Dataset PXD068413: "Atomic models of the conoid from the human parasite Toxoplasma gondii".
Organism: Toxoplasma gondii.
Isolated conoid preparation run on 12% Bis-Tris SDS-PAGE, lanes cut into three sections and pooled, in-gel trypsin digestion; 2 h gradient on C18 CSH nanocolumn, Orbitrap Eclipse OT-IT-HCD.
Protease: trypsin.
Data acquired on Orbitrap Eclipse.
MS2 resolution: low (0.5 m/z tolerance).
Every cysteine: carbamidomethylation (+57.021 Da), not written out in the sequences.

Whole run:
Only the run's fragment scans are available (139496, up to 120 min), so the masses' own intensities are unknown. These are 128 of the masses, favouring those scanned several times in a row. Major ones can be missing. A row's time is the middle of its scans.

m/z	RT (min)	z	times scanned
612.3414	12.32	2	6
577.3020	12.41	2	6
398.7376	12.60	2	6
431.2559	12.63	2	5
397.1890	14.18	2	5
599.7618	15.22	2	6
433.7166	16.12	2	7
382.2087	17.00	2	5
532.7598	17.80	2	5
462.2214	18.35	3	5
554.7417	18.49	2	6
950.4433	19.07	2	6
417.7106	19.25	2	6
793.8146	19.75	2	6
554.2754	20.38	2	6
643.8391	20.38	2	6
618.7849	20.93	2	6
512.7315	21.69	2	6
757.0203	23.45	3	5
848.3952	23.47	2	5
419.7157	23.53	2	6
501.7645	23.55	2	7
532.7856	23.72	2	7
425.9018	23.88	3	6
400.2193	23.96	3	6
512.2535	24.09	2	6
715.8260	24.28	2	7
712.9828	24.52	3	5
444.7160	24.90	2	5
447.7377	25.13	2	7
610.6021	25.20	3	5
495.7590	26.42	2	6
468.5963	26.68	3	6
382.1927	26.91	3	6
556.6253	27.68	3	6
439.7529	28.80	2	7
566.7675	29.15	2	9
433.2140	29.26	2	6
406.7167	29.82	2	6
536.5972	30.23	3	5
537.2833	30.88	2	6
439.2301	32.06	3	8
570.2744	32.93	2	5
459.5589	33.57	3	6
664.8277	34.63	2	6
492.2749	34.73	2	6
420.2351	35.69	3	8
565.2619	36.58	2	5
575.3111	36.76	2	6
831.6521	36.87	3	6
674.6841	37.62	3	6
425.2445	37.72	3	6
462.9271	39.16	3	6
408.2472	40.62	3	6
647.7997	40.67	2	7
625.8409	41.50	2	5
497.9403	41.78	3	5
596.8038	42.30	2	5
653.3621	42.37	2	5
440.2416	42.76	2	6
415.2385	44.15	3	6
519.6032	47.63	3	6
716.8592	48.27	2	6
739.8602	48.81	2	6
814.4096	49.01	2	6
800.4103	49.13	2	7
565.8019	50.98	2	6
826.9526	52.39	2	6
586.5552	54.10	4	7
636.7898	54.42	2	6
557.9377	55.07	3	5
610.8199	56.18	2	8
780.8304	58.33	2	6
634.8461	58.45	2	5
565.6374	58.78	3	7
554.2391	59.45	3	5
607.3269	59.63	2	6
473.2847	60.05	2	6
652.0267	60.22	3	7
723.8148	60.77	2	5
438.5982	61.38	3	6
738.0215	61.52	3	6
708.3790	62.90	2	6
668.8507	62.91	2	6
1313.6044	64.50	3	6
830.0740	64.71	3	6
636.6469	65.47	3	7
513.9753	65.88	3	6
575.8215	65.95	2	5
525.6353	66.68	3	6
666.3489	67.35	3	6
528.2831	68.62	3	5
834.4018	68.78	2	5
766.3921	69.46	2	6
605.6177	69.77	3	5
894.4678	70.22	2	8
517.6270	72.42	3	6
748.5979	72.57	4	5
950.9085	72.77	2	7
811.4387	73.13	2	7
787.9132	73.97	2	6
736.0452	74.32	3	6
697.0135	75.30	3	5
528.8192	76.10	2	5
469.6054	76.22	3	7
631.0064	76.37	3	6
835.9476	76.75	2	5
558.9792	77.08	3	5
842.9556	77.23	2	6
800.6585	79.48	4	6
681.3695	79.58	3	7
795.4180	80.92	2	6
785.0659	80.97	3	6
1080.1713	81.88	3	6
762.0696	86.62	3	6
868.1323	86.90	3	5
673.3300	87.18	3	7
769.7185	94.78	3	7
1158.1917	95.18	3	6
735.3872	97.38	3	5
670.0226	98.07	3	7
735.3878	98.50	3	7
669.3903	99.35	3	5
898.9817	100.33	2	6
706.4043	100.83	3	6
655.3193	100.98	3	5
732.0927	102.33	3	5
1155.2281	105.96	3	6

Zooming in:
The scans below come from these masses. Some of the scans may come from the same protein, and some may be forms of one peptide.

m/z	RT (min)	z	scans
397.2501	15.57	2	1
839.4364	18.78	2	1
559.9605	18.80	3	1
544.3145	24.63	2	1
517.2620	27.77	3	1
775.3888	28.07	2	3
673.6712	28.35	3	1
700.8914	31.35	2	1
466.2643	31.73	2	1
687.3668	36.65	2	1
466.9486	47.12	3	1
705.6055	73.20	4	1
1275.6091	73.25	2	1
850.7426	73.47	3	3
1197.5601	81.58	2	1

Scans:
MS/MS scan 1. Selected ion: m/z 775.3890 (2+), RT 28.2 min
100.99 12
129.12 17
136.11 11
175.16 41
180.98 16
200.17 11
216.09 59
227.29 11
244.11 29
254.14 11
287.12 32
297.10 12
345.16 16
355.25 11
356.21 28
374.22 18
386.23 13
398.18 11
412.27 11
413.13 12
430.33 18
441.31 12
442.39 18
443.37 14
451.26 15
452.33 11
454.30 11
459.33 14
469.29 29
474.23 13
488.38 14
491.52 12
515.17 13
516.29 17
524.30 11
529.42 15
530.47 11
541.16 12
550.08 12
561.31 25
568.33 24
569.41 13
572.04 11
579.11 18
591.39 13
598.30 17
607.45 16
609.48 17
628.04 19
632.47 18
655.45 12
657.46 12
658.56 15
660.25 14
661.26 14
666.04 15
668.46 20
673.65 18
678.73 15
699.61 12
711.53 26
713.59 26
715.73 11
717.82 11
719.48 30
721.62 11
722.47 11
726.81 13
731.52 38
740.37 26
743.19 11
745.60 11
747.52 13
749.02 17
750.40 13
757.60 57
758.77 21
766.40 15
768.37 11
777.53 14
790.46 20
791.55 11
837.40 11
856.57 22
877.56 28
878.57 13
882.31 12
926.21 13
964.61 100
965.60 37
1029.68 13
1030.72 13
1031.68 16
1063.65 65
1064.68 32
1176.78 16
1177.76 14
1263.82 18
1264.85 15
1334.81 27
Ranking:
1) SQASLVSSASASETPK 99%
From: Uncharacterized protein (TGRH88_046610, A0A7J6JZX6)
What each peak is: {"y10": 964.61, "y11": 1063.65, "b2": 216.09, "y10 isotope": 965.60, "y11 isotope": 1064.68, "b3": 287.12, "y7": 719.48, "b5-H2O": 469.29, "y2": 244.11, "y9": 877.56, "b4-H2O": 356.21, "y14": 1334.81, "y5": 561.31, "b6-H2O": 568.33, "y8": 790.46, "y6": 632.47, "b4": 374.22, "y13": 1263.82, "y1-H2O": 129.12, "y12": 1176.78, "y3": 345.16, "prec-H2O^2+": 766.40, "y13 isotope": 1264.85, "a5": 459.33, "y12 isotope": 1177.76, "y9 isotope": 878.57, "y4": 474.23, "b7-H2O": 655.45, "y8 isotope": 791.55}

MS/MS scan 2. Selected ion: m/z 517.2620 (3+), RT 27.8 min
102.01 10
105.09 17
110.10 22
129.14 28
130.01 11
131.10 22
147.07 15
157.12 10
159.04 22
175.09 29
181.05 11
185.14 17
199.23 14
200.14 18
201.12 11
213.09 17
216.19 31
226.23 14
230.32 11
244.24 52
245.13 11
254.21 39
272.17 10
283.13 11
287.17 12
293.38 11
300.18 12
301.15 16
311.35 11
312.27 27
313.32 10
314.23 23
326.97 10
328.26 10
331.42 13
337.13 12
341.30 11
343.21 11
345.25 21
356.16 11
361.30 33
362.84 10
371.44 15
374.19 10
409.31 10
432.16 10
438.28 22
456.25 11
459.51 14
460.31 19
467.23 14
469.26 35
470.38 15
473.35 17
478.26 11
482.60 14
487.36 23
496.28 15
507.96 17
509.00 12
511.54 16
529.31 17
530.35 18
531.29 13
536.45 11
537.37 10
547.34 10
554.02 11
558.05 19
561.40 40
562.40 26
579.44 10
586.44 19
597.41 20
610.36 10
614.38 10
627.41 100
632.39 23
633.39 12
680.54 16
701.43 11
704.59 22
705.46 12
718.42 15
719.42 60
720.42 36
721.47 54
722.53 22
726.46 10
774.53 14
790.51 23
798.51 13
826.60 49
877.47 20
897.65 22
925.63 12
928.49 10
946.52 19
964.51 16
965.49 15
Same neutral mass as scan 1, in a different charge state and at about the same time. Recurring here: scan 1's y2, y3, y5, y6, y7, y8, y9 and y10.
Ranking:
1) SQASLVSSASASETPK 99%
From: Uncharacterized protein (TGRH88_046610, A0A7J6JZX6)
What each peak is: {"y7": 719.42, "y2": 244.24, "y5": 561.40, "y7 isotope": 720.42, "b5-H2O": 469.26, "b2": 216.19, "y1-H2O": 129.14, "y6": 632.39, "y8": 790.51, "b5": 487.36, "y3": 345.25, "y9": 877.47, "b6": 586.44, "y10": 964.51, "y2-H2O": 226.23, "y6 isotope": 633.39, "b3": 287.17, "y7-H2O": 701.43, "y6-H2O": 614.38, "b4": 374.19}

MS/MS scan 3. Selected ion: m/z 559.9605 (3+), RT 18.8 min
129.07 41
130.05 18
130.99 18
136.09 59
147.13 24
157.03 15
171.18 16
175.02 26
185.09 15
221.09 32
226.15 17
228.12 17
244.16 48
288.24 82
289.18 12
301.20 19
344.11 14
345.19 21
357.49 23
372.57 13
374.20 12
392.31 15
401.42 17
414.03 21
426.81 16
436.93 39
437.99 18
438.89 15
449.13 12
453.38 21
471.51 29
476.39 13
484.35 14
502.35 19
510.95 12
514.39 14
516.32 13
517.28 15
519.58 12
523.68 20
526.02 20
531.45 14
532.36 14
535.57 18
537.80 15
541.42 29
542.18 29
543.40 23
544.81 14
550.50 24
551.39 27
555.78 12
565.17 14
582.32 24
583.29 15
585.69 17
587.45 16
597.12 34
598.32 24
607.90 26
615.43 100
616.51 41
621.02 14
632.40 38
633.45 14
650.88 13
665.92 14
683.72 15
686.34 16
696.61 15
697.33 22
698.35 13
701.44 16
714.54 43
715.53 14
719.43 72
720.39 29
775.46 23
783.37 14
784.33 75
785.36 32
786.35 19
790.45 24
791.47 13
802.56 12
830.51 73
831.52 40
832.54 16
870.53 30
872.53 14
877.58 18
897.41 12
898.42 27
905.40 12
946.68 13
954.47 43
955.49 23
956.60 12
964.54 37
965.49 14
Compared with scan 2, the neutral mass is about 128.10 Da heavier. Recurring here: scan 2's y2, y3, y6, y7, y8, y9 and y10. Moved by the same mass: scan 2's b4 to 502.35 (b5 here), b5 to 615.43 (b6 here), b6 to 714.54 (b7 here).
Ranking:
1) KSQASLVSSASASETPK 99%
From: Uncharacterized protein (TGRH88_046610, A0A7J6JZX6)
What each peak is: {"b6": 615.43, "y7": 719.43, "y2": 244.16, "b7": 714.54, "b6 isotope": 616.51, "y6": 632.40, "y10": 964.54, "y7 isotope": 720.39, "y8": 790.45, "y1": 147.13, "y16^2+": 775.46, "y3": 345.19, "b5": 502.35, "y9": 877.58, "b8^2+": 401.42, "y7-H2O": 701.44, "b5-H2O": 484.35, "b7 isotope": 715.53, "y11^2+": 532.36, "y6 isotope": 633.45, "y10 isotope": 965.49, "y8 isotope": 791.47}

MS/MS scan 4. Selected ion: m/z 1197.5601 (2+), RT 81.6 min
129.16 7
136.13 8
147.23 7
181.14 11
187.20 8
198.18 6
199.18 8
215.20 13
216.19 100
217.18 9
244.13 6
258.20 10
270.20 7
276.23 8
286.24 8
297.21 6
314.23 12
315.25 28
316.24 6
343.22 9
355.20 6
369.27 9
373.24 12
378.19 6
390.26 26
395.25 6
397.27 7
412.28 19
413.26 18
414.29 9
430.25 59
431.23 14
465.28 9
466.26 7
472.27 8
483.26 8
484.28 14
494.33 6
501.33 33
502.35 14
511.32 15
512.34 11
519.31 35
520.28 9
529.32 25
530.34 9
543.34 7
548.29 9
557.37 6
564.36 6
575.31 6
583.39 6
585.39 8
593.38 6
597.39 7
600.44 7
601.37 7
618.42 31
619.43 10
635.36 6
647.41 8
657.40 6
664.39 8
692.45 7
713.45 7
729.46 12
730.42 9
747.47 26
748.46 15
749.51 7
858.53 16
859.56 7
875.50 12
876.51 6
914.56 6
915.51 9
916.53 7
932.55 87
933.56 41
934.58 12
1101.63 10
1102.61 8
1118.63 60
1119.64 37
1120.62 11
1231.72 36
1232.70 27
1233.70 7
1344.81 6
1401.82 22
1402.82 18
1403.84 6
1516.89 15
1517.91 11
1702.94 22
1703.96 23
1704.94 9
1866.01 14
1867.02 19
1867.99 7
Ranking:
1) SQVDVYGEDGLLWGQEVENEK 99%
From: Uncharacterized protein (TGRH88_046610, A0A7J6JZX6)
What each peak is: {"b2": 216.19, "y8": 932.55, "y9": 1118.63, "b4": 430.25, "y8 isotope": 933.56, "y9 isotope": 1119.64, "y10": 1231.72, "y4": 519.31, "a5 or y4-H2O": 501.33, "y5": 618.42, "b3": 315.25, "y10 isotope": 1232.70, "y6": 747.47, "y3": 390.26, "b5": 529.32, "y15 isotope": 1703.96, "y15": 1702.94, "y12": 1401.82, "y16 isotope": 1867.02, "b4-H2O": 412.28, "y12 isotope": 1402.82, "y7-NH3": 858.53, "y13": 1516.89, "b5-H2O": 511.32, "y6 isotope": 748.46, "b4 isotope": 431.23, "y16": 1866.01, "y6-H2O": 729.46, "y7": 875.50, "y3-NH3": 373.24, "y13 isotope": 1517.91, "y9-NH3": 1101.63, "y5 isotope": 619.43, "y2-H2O": 258.20, "y8-NH3": 915.51, "y4 isotope": 520.28, "b5 isotope": 530.34, "b2-NH3": 199.18, "imm Y": 136.13, "y9-NH3 isotope": 1102.61, "a6": 664.39, "y2": 276.23, "b6": 692.45, "y5-H2O": 600.44, "y7-NH3 isotope": 859.56, "y1-H2O": 129.16, "y1": 147.23, "y7 isotope": 876.51, "b3-H2O": 297.21, "y11": 1344.81, "b2-H2O": 198.18, "y8-H2O": 914.56}

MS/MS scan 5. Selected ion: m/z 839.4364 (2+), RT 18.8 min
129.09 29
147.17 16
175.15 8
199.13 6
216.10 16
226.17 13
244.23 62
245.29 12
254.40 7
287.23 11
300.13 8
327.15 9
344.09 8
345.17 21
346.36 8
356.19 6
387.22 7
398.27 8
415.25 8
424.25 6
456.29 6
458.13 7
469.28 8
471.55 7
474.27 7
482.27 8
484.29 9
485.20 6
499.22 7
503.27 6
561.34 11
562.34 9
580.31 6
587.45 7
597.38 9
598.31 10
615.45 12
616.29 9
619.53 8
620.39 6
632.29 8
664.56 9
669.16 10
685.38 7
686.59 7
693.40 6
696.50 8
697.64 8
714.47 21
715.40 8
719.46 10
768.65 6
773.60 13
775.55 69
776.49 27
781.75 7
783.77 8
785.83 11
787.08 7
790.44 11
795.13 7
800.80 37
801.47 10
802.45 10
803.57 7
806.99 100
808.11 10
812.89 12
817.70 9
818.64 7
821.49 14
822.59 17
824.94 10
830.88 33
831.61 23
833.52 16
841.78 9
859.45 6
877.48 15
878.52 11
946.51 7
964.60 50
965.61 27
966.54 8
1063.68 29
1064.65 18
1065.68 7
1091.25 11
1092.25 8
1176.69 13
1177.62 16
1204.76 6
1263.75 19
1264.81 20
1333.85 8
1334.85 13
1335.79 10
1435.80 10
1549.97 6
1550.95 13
The same neutral mass as scan 3, at another charge and at about the same time. Recurring here: that scan's y2, y3, y6, y7, y8, y9, y10 and y16^2+.
Ranking:
1) KSQASLVSSASASETPK 99%
From: Uncharacterized protein (TGRH88_046610, A0A7J6JZX6)
What each peak is: {"y16^2+": 775.55, "y2": 244.23, "y10": 964.60, "prec-H2O^2+": 830.88, "y11": 1063.68, "y1-H2O": 129.09, "y10 isotope": 965.61, "b7": 714.47, "y3": 345.17, "y13": 1263.75, "y11 isotope": 1064.65, "y1": 147.17, "b2": 216.10, "y9": 877.48, "y12": 1176.69, "y2-H2O": 226.17, "y14": 1334.85, "b6": 615.45, "y8": 790.44, "y5": 561.34, "y7": 719.46, "b6-NH3": 598.31, "y14 isotope": 1335.79, "b8": 801.47, "b6-H2O": 597.38, "b3-NH3": 327.15, "b5-H2O": 484.29, "b7 isotope": 715.40, "b14": 1333.85, "b7-H2O": 696.50, "b4": 415.25, "b4-NH3": 398.27, "y6": 632.29, "y10-H2O": 946.51, "a7": 686.59, "a6": 587.45, "b2-NH3": 199.13, "y16": 1549.97, "y4-H2O": 456.29, "y9-H2O": 859.45, "b13": 1204.76}

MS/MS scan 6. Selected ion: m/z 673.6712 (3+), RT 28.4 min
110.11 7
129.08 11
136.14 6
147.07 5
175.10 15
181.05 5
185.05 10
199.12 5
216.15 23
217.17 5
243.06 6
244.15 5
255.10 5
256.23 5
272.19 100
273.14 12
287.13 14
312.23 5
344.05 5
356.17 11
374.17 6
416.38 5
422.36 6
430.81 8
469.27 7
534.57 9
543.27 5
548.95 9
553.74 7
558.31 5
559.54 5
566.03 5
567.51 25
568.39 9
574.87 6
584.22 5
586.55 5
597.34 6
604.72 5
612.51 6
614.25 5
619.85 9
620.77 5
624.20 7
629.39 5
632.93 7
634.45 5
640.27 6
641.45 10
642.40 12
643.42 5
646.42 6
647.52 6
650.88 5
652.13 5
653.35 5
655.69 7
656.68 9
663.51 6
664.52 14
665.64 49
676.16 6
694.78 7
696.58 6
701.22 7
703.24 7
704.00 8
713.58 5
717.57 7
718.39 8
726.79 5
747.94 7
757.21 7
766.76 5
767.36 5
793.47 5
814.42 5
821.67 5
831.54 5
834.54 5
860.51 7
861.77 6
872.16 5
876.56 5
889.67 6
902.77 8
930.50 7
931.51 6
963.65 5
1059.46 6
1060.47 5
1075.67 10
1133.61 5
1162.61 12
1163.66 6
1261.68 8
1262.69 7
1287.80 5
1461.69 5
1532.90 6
Against scan 2, the neutral mass is about 469.23 Da heavier. Shared peaks include scan 2's b2, b3 and b4.
Ranking:
1) SQASLVSSASASETPKTDPR 99%
From: Uncharacterized protein (TGRH88_046610, A0A7J6JZX6)
What each peak is: {"y2": 272.19, "y13-NH3^2+": 665.64, "b2": 216.15, "y1": 175.10, "b3": 287.13, "b4-H2O": 356.17, "y14^2+": 717.57, "b5-H2O": 469.27, "y15": 1532.90, "b4": 374.17, "b2-NH3": 199.12, "b9": 831.54}

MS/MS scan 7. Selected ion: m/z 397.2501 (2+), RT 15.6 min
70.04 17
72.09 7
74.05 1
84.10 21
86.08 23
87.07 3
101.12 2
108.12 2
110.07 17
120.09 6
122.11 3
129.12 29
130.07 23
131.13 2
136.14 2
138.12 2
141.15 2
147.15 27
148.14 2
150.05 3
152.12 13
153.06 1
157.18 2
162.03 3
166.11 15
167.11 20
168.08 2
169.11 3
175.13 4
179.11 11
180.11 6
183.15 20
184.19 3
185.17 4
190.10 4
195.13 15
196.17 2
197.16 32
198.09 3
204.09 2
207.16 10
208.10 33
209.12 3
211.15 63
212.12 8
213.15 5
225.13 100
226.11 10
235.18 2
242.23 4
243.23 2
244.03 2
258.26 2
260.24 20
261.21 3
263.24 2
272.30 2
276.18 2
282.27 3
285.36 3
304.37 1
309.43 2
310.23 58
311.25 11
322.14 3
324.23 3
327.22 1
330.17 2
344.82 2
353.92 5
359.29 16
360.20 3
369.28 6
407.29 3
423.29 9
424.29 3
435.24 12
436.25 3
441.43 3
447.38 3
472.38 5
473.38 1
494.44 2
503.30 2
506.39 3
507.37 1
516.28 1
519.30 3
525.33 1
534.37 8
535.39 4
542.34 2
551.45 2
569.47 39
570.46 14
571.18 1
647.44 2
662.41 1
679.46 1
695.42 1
Ranking:
1) SHPLVLK 99%
From: Uncharacterized protein (TGRH88_046610, A0A7J6JZX6)
What each peak is: {"b2": 225.13, "y5": 569.47, "a2": 197.16, "y1-H2O": 129.12, "y1": 147.15, "imm L/I": 86.08, "y2": 260.24, "imm H": 110.07, "imm P": 70.04, "y3": 359.29, "y5 isotope": 570.46, "b4": 435.24, "b2-H2O": 207.16, "b5": 534.37, "imm V": 72.09, "y4": 472.38, "y2-H2O": 242.23, "b5 isotope": 535.39, "b3": 322.14, "y3 isotope": 360.20, "a4": 407.29, "b4 isotope": 436.25, "a5": 506.39, "b6": 647.44, "y4 isotope": 473.38}

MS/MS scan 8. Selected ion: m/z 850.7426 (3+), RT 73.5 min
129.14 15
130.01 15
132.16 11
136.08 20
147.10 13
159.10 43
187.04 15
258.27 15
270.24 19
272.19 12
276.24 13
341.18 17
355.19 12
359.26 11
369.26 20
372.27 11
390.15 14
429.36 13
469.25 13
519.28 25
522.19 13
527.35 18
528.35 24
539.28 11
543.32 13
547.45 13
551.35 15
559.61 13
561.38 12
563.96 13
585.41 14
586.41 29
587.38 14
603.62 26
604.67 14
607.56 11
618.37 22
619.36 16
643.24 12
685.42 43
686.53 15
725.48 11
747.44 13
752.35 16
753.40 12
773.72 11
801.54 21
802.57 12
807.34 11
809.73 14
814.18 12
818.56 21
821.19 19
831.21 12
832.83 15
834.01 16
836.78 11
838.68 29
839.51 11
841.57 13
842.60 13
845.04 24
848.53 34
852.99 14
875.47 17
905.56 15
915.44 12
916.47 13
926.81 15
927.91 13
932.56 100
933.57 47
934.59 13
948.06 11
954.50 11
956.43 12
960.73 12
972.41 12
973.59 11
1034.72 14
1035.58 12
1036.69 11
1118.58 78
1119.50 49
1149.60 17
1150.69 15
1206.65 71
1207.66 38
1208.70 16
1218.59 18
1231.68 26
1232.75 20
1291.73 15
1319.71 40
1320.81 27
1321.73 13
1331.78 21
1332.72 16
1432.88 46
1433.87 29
Against scan 4, this peptide measures about 156.10 Da heavier. Recurring here: scan 4's y3, y4, y5, y6, y7, y8, y9 and y10. Moved by the same mass: that scan's b2 to 372.27 (b3 here), b4 to 586.41 (b5 here), b5 to 685.42 (b6 here), b6 to 848.53 (b7 here).
Ranking:
1) RSQVDVYGEDGLLWGQEVENEK 99%
From: Uncharacterized protein (TGRH88_046610, A0A7J6JZX6)
What each peak is: {"y8": 932.56, "y9": 1118.58, "b11": 1206.65, "y9 isotope": 1119.50, "b13": 1432.88, "imm W": 159.10, "b6": 685.42, "b12": 1319.71, "b11 isotope": 1207.66, "b7": 848.53, "b5": 586.41, "b15^2+": 838.68, "b13 isotope": 1433.87, "b12 isotope": 1320.81, "y10": 1231.68, "y4": 519.28, "prec-H2O^3+": 845.04, "y5": 618.37, "imm Y": 136.08, "y10 isotope": 1232.75, "b10": 1149.60, "y7": 875.47, "b6 isotope": 686.53, "y2-H2O": 258.27, "b8": 905.56, "b10 isotope": 1150.69, "y1-H2O or a1": 129.14, "y3": 390.15, "b5 isotope": 587.38, "y6": 747.44, "y1": 147.10, "y2": 276.24, "y8-NH3": 915.44, "b3": 372.27}

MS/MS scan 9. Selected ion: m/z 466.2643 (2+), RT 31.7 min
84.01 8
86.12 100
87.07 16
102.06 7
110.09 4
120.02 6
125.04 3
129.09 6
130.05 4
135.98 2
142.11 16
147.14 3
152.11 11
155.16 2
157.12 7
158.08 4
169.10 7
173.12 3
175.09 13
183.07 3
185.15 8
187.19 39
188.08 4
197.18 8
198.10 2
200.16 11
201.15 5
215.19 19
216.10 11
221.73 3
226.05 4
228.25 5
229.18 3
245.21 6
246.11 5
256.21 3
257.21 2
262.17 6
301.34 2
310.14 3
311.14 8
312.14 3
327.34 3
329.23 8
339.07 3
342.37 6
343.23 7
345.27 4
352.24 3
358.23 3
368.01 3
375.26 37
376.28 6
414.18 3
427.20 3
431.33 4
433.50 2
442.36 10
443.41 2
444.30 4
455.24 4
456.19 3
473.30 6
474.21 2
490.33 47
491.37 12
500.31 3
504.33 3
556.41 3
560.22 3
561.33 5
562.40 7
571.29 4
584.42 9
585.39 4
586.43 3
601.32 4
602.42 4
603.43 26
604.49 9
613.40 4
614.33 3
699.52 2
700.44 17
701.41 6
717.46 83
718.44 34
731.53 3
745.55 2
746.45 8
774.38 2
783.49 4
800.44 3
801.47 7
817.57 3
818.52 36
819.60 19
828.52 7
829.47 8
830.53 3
Ranking:
1) LTNIDLSR 99%
From: Uncharacterized protein (TGRH88_046610, A0A7J6JZX6)
What each peak is: {"y6": 717.46, "y4": 490.33, "a2": 187.19, "y3": 375.26, "y7": 818.52, "y6 isotope": 718.44, "y5": 603.43, "y7 isotope": 819.60, "b2": 215.19, "y6-NH3": 700.44, "y1": 175.09, "y4 isotope": 491.37, "b4": 442.36, "y5 isotope": 604.49, "b3": 329.23, "b3-H2O": 311.14, "b2-H2O": 197.18, "y1-H2O": 157.12, "y7-NH3": 801.47, "y2": 262.17, "y3 isotope": 376.28, "y4-NH3": 473.30, "y6-NH3 isotope": 701.41, "y2-NH3": 245.21, "y3-NH3": 358.23, "y7-H2O": 800.44, "a3": 301.34, "b4 isotope": 443.41, "y4-NH3 isotope": 474.21}

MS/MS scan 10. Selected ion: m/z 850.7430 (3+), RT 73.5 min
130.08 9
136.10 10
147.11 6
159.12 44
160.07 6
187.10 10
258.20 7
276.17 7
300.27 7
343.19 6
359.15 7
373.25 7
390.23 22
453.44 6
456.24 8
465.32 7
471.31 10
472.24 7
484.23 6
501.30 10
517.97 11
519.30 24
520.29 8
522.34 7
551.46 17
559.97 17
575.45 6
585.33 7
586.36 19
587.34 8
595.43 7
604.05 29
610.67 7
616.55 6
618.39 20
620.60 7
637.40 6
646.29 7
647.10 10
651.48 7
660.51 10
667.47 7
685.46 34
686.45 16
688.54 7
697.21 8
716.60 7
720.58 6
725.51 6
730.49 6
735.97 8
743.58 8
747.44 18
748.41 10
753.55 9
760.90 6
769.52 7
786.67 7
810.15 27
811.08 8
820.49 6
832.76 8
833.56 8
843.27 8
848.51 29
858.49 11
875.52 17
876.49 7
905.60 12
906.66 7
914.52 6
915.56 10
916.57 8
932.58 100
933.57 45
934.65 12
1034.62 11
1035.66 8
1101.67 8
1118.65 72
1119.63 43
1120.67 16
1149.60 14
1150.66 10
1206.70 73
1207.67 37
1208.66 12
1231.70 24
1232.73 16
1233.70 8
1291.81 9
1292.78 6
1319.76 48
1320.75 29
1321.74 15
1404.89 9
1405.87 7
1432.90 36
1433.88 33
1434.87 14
Same precursor as scan 8 and at about the same time. The peaks in common include scan 8's y3, y4, y5, y6, y7, y8, y9 and y10.
Ranking:
1) RSQVDVYGEDGLLWGQEVENEK 99%
From: Uncharacterized protein (TGRH88_046610, A0A7J6JZX6)
What each peak is: {"y8": 932.58, "b11": 1206.70, "y9": 1118.65, "b12": 1319.76, "imm W": 159.12, "y9 isotope": 1119.63, "b11 isotope": 1207.67, "b13": 1432.90, "b6": 685.46, "b13 isotope": 1433.88, "b7": 848.51, "b12 isotope": 1320.75, "b11^2+": 604.05, "b14^2+": 810.15, "y4": 519.30, "y10": 1231.70, "y3": 390.23, "y5": 618.39, "b5": 586.36, "y6": 747.44, "y9^2+": 559.97, "y7": 875.52, "b6 isotope": 686.45, "y10 isotope": 1232.73, "b10": 1149.60, "b8": 905.60, "b9^2+": 517.97, "b9": 1034.62, "y7-NH3": 858.49, "imm Y": 136.10, "b10 isotope": 1150.66, "b4": 471.31, "y4-H2O": 501.30, "b12^2+": 660.51, "y8-NH3": 915.56, "y6 isotope": 748.41, "y9-NH3": 1101.67, "b5 isotope": 587.34, "y4 isotope": 520.29, "b9 isotope": 1035.66, "b12-H2O^2+": 651.48, "y2-H2O": 258.20, "y2": 276.17, "b8 isotope": 906.66, "b6-H2O": 667.47, "y3-NH3": 373.25, "y7 isotope": 876.49, "a7": 820.49, "b10^2+": 575.45, "y10^2+": 616.55, "y6-NH3": 730.49, "y1": 147.11, "y8-H2O": 914.52}

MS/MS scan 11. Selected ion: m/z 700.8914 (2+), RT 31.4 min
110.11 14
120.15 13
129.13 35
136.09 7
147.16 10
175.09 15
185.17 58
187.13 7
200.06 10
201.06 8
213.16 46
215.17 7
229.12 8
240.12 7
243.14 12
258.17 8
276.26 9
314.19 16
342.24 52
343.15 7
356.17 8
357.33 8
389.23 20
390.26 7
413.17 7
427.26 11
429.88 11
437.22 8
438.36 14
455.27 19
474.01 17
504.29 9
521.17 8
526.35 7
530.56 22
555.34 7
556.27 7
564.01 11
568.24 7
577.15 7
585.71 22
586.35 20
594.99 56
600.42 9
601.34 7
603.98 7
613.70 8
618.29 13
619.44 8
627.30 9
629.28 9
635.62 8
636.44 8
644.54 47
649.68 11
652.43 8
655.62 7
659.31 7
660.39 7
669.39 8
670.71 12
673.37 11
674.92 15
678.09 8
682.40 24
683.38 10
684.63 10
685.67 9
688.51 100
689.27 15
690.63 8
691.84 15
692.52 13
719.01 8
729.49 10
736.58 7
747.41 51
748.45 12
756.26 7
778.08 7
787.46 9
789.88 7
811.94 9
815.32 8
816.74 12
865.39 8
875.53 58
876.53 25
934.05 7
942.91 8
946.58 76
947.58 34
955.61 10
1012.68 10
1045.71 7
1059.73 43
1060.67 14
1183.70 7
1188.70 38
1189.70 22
Ranking:
1) IVELAKENDTLR 99%
From: Uncharacterized protein (TGRH88_046610, A0A7J6JZX6)
What each peak is: {"y8": 946.58, "y7": 875.53, "a2": 185.17, "y10^2+": 594.99, "b3": 342.24, "y6": 747.41, "y11^2+": 644.54, "b2": 213.16, "y9": 1059.73, "y10": 1188.70, "y8 isotope": 947.58, "y7 isotope": 876.53, "y9^2+": 530.56, "y10 isotope": 1189.70, "y3": 389.23, "b4": 455.27, "y8^2+": 474.01, "a3": 314.19, "y1": 175.09, "prec-H2O^2+": 691.84, "y9 isotope": 1060.67, "y5": 618.29, "y6 isotope": 748.45, "a4": 427.26, "b9": 1012.68, "y4": 504.29, "b4-H2O": 437.22, "b5": 526.35, "y3 isotope": 390.26}

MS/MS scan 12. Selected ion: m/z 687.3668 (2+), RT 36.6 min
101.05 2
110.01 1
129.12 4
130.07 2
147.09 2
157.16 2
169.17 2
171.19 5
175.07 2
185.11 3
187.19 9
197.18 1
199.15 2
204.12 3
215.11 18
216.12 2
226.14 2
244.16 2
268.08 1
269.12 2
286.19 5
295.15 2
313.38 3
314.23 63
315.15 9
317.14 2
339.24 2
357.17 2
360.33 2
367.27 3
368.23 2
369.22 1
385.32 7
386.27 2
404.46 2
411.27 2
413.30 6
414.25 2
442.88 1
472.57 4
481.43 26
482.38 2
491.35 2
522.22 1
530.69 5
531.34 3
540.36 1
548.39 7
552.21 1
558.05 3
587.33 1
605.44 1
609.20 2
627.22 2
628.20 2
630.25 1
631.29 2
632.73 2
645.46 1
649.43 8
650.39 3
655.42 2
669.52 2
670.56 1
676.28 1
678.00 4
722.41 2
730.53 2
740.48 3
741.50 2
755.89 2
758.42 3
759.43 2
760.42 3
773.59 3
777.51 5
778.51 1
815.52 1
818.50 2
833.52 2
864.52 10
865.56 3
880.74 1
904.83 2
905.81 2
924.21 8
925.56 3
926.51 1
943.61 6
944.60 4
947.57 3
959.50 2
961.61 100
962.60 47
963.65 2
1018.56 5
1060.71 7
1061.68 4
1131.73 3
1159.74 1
Ranking:
1) VDVVPSQTGSSLGK 99%
From: Uncharacterized protein (TGRH88_046610, A0A7J6JZX6)
What each peak is: {"y10": 961.61, "b3": 314.23, "y10 isotope": 962.60, "y10^2+": 481.43, "b2": 215.11, "y9": 864.52, "a2 or y2-NH3": 187.19, "y7": 649.43, "a4": 385.32, "y6": 548.39, "y11": 1060.71, "y10-H2O": 943.61, "b4": 413.30, "a3": 286.19, "y8": 777.51, "y11 isotope": 1061.68, "y1-H2O": 129.12, "y8-NH3": 760.42, "y7 isotope": 650.39, "y2": 204.12, "y5": 491.35, "y4": 404.46, "y8 isotope": 778.51}

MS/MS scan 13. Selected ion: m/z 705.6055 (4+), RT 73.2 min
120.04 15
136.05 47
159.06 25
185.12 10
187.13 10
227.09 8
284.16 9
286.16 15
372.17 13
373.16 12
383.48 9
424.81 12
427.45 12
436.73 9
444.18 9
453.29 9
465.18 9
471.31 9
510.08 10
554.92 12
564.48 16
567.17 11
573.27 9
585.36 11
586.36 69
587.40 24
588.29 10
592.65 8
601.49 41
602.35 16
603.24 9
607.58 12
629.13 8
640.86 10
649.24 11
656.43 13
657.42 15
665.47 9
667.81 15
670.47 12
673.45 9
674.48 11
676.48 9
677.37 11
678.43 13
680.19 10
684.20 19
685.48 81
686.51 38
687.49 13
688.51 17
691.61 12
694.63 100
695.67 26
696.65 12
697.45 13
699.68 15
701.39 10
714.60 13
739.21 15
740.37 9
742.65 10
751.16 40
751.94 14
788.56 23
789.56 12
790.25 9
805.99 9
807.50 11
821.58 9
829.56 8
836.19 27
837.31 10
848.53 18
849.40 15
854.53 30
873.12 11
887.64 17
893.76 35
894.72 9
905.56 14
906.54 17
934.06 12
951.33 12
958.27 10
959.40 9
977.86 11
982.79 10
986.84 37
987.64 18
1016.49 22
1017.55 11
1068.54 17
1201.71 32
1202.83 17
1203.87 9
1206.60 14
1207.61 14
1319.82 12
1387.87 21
Relative to scan 10, this peptide measures about 269.19 Da heavier. Recurring here: that scan's b4, b5, b6, b7, b8, b11 and b12. Moved by the same mass, divided by the ion's charge: scan 10's y4 to 788.56 (y6 here), y5 to 887.64 (y7 here), y8 to 1201.71 (y10 here), y9 to 1387.87 (y11 here), y9^2+ to 694.63 (y11^2+ here).
Ranking:
1) RSQVDVYGEDGLLWGQEVENEKLR 98%
From: Uncharacterized protein (TGRH88_046610, A0A7J6JZX6)
What each peak is: {"y11^2+": 694.63, "b6": 685.48, "b5": 586.36, "imm Y": 136.05, "y10^2+": 601.49, "y12^2+": 751.16, "b6 isotope": 686.51, "y17^2+": 986.84, "y15^2+": 893.76, "y10": 1201.71, "y14^2+": 836.19, "imm W": 159.06, "b5 isotope": 587.40, "y6": 788.56, "y11": 1387.87, "b7": 848.53, "y7": 887.64, "b11": 1206.60, "b8": 905.56, "b7^2+": 424.81, "b12": 1319.82, "y6 isotope": 789.56, "y13^2+": 807.50, "y16^2+ or b17-H2O^2+": 958.27, "prec-H2O^4+": 701.39, "b4": 471.31, "b8^2+ or b4-H2O": 453.29}

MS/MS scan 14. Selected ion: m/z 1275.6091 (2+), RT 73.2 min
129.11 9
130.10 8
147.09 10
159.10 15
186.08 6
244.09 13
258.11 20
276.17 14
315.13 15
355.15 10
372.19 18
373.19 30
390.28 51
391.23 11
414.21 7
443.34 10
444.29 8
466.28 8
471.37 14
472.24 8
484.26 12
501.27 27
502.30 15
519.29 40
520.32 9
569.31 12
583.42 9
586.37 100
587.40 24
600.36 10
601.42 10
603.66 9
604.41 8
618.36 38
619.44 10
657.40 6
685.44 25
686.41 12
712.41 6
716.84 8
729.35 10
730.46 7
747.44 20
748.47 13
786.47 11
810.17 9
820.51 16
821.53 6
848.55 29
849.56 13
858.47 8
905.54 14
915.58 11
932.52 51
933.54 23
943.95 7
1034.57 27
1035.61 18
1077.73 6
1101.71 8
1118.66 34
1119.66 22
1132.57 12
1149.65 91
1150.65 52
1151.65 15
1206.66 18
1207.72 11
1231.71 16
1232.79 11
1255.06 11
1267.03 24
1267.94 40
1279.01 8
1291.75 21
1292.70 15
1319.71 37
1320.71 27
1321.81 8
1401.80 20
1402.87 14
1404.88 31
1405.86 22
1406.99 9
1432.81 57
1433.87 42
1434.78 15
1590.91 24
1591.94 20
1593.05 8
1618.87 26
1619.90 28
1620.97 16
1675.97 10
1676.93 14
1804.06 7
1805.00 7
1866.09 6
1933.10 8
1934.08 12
Same neutral mass as scan 8, at another charge and at about the same time. The peaks in common include that scan's y2, y3, y4, y5, y6, y8, y9 and y10.
Ranking:
1) RSQVDVYGEDGLLWGQEVENEK 99%
From: Uncharacterized protein (TGRH88_046610, A0A7J6JZX6)
What each peak is: {"b5": 586.37, "b10": 1149.65, "b13": 1432.81, "b10 isotope": 1150.65, "y8": 932.52, "y3": 390.28, "b13 isotope": 1433.87, "y4": 519.29, "y5": 618.36, "b12": 1319.71, "y9": 1118.66, "b7": 848.55, "b14 isotope": 1619.90, "b9": 1034.57, "b12 isotope": 1320.71, "y4-H2O": 501.27, "b14": 1618.87, "b6": 685.44, "a14": 1590.91, "b5 isotope": 587.40, "y9 isotope": 1119.66, "a12": 1291.75, "y12": 1401.80, "y6": 747.44, "b11": 1206.66, "b9 isotope": 1035.61, "b3": 372.19, "y10": 1231.71, "a7": 820.51, "imm W": 159.10, "y12 isotope": 1402.87, "b8": 905.54, "y2": 276.17, "b4": 471.37, "b2": 244.09, "b7 isotope": 849.56, "y6 isotope": 748.47, "b5-NH3": 569.31, "b6 isotope": 686.41, "b10-NH3": 1132.57, "y10 isotope": 1232.79, "y3 isotope": 391.23, "b11 isotope": 1207.72, "y8-NH3": 915.58, "a4": 443.34, "y6-H2O": 729.35, "y1": 147.09, "y5-H2O": 600.36, "y5 isotope": 619.44, "b15": 1675.97, "y4 isotope": 520.32, "a1 or y1-H2O": 129.11, "b14^2+": 810.17, "y9-NH3": 1101.71, "y7-NH3": 858.47, "b17": 1933.10, "b16": 1804.06, "b16 isotope": 1805.00, "a6": 657.40, "y16": 1866.09}

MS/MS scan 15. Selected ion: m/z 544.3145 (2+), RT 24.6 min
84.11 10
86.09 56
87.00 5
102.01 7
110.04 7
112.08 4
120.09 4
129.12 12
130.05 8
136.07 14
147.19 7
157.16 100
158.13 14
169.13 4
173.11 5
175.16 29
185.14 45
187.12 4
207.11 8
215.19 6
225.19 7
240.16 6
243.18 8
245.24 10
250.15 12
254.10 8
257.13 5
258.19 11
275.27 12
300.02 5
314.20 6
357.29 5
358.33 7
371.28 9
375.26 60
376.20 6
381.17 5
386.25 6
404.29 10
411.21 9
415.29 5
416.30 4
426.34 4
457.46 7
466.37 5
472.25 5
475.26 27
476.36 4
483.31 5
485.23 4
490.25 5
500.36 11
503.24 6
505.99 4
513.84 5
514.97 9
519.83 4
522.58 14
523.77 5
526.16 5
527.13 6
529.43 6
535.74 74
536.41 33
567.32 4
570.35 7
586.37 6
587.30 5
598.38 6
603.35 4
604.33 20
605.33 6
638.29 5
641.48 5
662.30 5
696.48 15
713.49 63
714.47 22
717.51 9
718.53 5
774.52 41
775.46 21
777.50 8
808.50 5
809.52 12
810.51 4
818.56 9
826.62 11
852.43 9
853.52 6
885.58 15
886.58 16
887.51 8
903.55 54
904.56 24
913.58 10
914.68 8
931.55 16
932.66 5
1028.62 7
Relative to scan 9, the neutral mass is about 156.10 Da heavier. The peaks in common include that scan's y1, y3, y4, y5, y6 and y7. Shifted by that mass: scan 9's b2 to 371.28 (b3 here), b3 to 485.23 (b4 here), b4 to 598.38 (b5 here).
Ranking:
1) RLTNIDLSR 95%
From: Uncharacterized protein (TGRH88_046610, A0A7J6JZX6)
What each peak is: {"y1-H2O": 157.16, "prec-H2O^2+": 535.74, "b6": 713.49, "y3": 375.26, "imm L/I": 86.09, "y1": 175.16, "b6 isotope": 714.47, "y8": 931.55, "a8": 885.58, "b6-NH3": 696.48, "b7-NH3": 809.52, "a1": 129.12, "b7": 826.62, "b8": 913.58, "y2-NH3": 245.24, "y6": 717.51, "y7": 818.56, "b3": 371.28, "b8 isotope": 914.68, "y3-NH3": 358.33, "b5": 598.38, "y3 isotope": 376.20, "y5-NH3": 586.37, "b7-H2O": 808.50, "y8 isotope": 932.66, "y4-H2O": 472.25, "y6 isotope": 718.53, "y4": 490.25, "b7-NH3 isotope": 810.51, "b4": 485.23, "y5": 603.35}

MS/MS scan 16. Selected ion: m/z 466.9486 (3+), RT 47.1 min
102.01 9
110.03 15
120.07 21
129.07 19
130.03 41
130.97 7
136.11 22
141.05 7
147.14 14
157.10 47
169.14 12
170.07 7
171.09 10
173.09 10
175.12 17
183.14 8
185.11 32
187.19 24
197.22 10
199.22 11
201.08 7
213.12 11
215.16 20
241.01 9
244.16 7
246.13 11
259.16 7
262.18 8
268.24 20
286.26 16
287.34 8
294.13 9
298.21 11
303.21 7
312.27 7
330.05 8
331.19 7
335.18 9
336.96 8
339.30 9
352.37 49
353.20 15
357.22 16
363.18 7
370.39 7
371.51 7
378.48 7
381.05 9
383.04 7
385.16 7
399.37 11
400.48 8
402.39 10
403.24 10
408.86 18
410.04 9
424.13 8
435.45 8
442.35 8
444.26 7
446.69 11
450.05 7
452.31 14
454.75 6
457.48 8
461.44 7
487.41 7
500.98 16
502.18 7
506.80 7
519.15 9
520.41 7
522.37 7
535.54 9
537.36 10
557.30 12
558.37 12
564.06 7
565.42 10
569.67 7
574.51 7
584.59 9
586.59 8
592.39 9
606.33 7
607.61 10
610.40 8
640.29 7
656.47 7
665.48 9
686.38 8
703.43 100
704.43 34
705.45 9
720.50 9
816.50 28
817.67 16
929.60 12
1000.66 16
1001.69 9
Ranking:
1) LATLAIIPSKESR 99%
From: Uncharacterized protein (TGRH88_046610, A0A7J6JZX6)
What each peak is: {"y6": 703.43, "y6^2+": 352.37, "a2 or y1-H2O": 157.10, "y6 isotope": 704.43, "b2": 185.11, "y7": 816.50, "b3-H2O": 268.24, "y7^2+": 408.86, "y1": 175.12, "y9^2+": 500.98, "y9": 1000.66, "y7 isotope": 817.67, "b3": 286.26, "b5-H2O": 452.31, "y8": 929.60, "y10^2+": 557.30, "b4": 399.37, "b6-H2O": 565.42, "y9 isotope": 1001.69, "y2": 262.18, "y6-NH3": 686.38, "a5": 442.35, "y5": 606.33, "y2-H2O": 244.16}

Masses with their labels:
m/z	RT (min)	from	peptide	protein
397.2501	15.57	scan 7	SHPLVLK	Uncharacterized protein (A0A7J6JZX6)
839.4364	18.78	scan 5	KSQASLVSSASASETPK	Uncharacterized protein (A0A7J6JZX6)
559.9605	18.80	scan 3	KSQASLVSSASASETPK	Uncharacterized protein (A0A7J6JZX6)
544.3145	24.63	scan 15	RLTNIDLSR	Uncharacterized protein (A0A7J6JZX6)
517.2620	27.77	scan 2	SQASLVSSASASETPK	Uncharacterized protein (A0A7J6JZX6)
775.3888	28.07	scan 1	SQASLVSSASASETPK	Uncharacterized protein (A0A7J6JZX6)
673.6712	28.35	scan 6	SQASLVSSASASETPKTDPR	Uncharacterized protein (A0A7J6JZX6)
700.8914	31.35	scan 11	IVELAKENDTLR	Uncharacterized protein (A0A7J6JZX6)
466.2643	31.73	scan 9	LTNIDLSR	Uncharacterized protein (A0A7J6JZX6)
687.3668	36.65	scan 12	VDVVPSQTGSSLGK	Uncharacterized protein (A0A7J6JZX6)
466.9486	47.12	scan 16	LATLAIIPSKESR	Uncharacterized protein (A0A7J6JZX6)
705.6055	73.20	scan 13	RSQVDVYGEDGLLWGQEVENEKLR	Uncharacterized protein (A0A7J6JZX6)
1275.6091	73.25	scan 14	RSQVDVYGEDGLLWGQEVENEK	Uncharacterized protein (A0A7J6JZX6)
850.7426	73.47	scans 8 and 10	RSQVDVYGEDGLLWGQEVENEK	Uncharacterized protein (A0A7J6JZX6)
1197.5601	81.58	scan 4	SQVDVYGEDGLLWGQEVENEK	Uncharacterized protein (A0A7J6JZX6)

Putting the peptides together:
- Scans 1, 2, 3, 4, 5, 6, 7, 8, 9, 10, 11, 12, 13, 14, 15 and 16: 12 peptides of Uncharacterized protein (TGRH88_046610, A0A7J6JZX6). These scans cover residues 378-390, 483-503, 510-542 and 563-595 of its 1082 residues.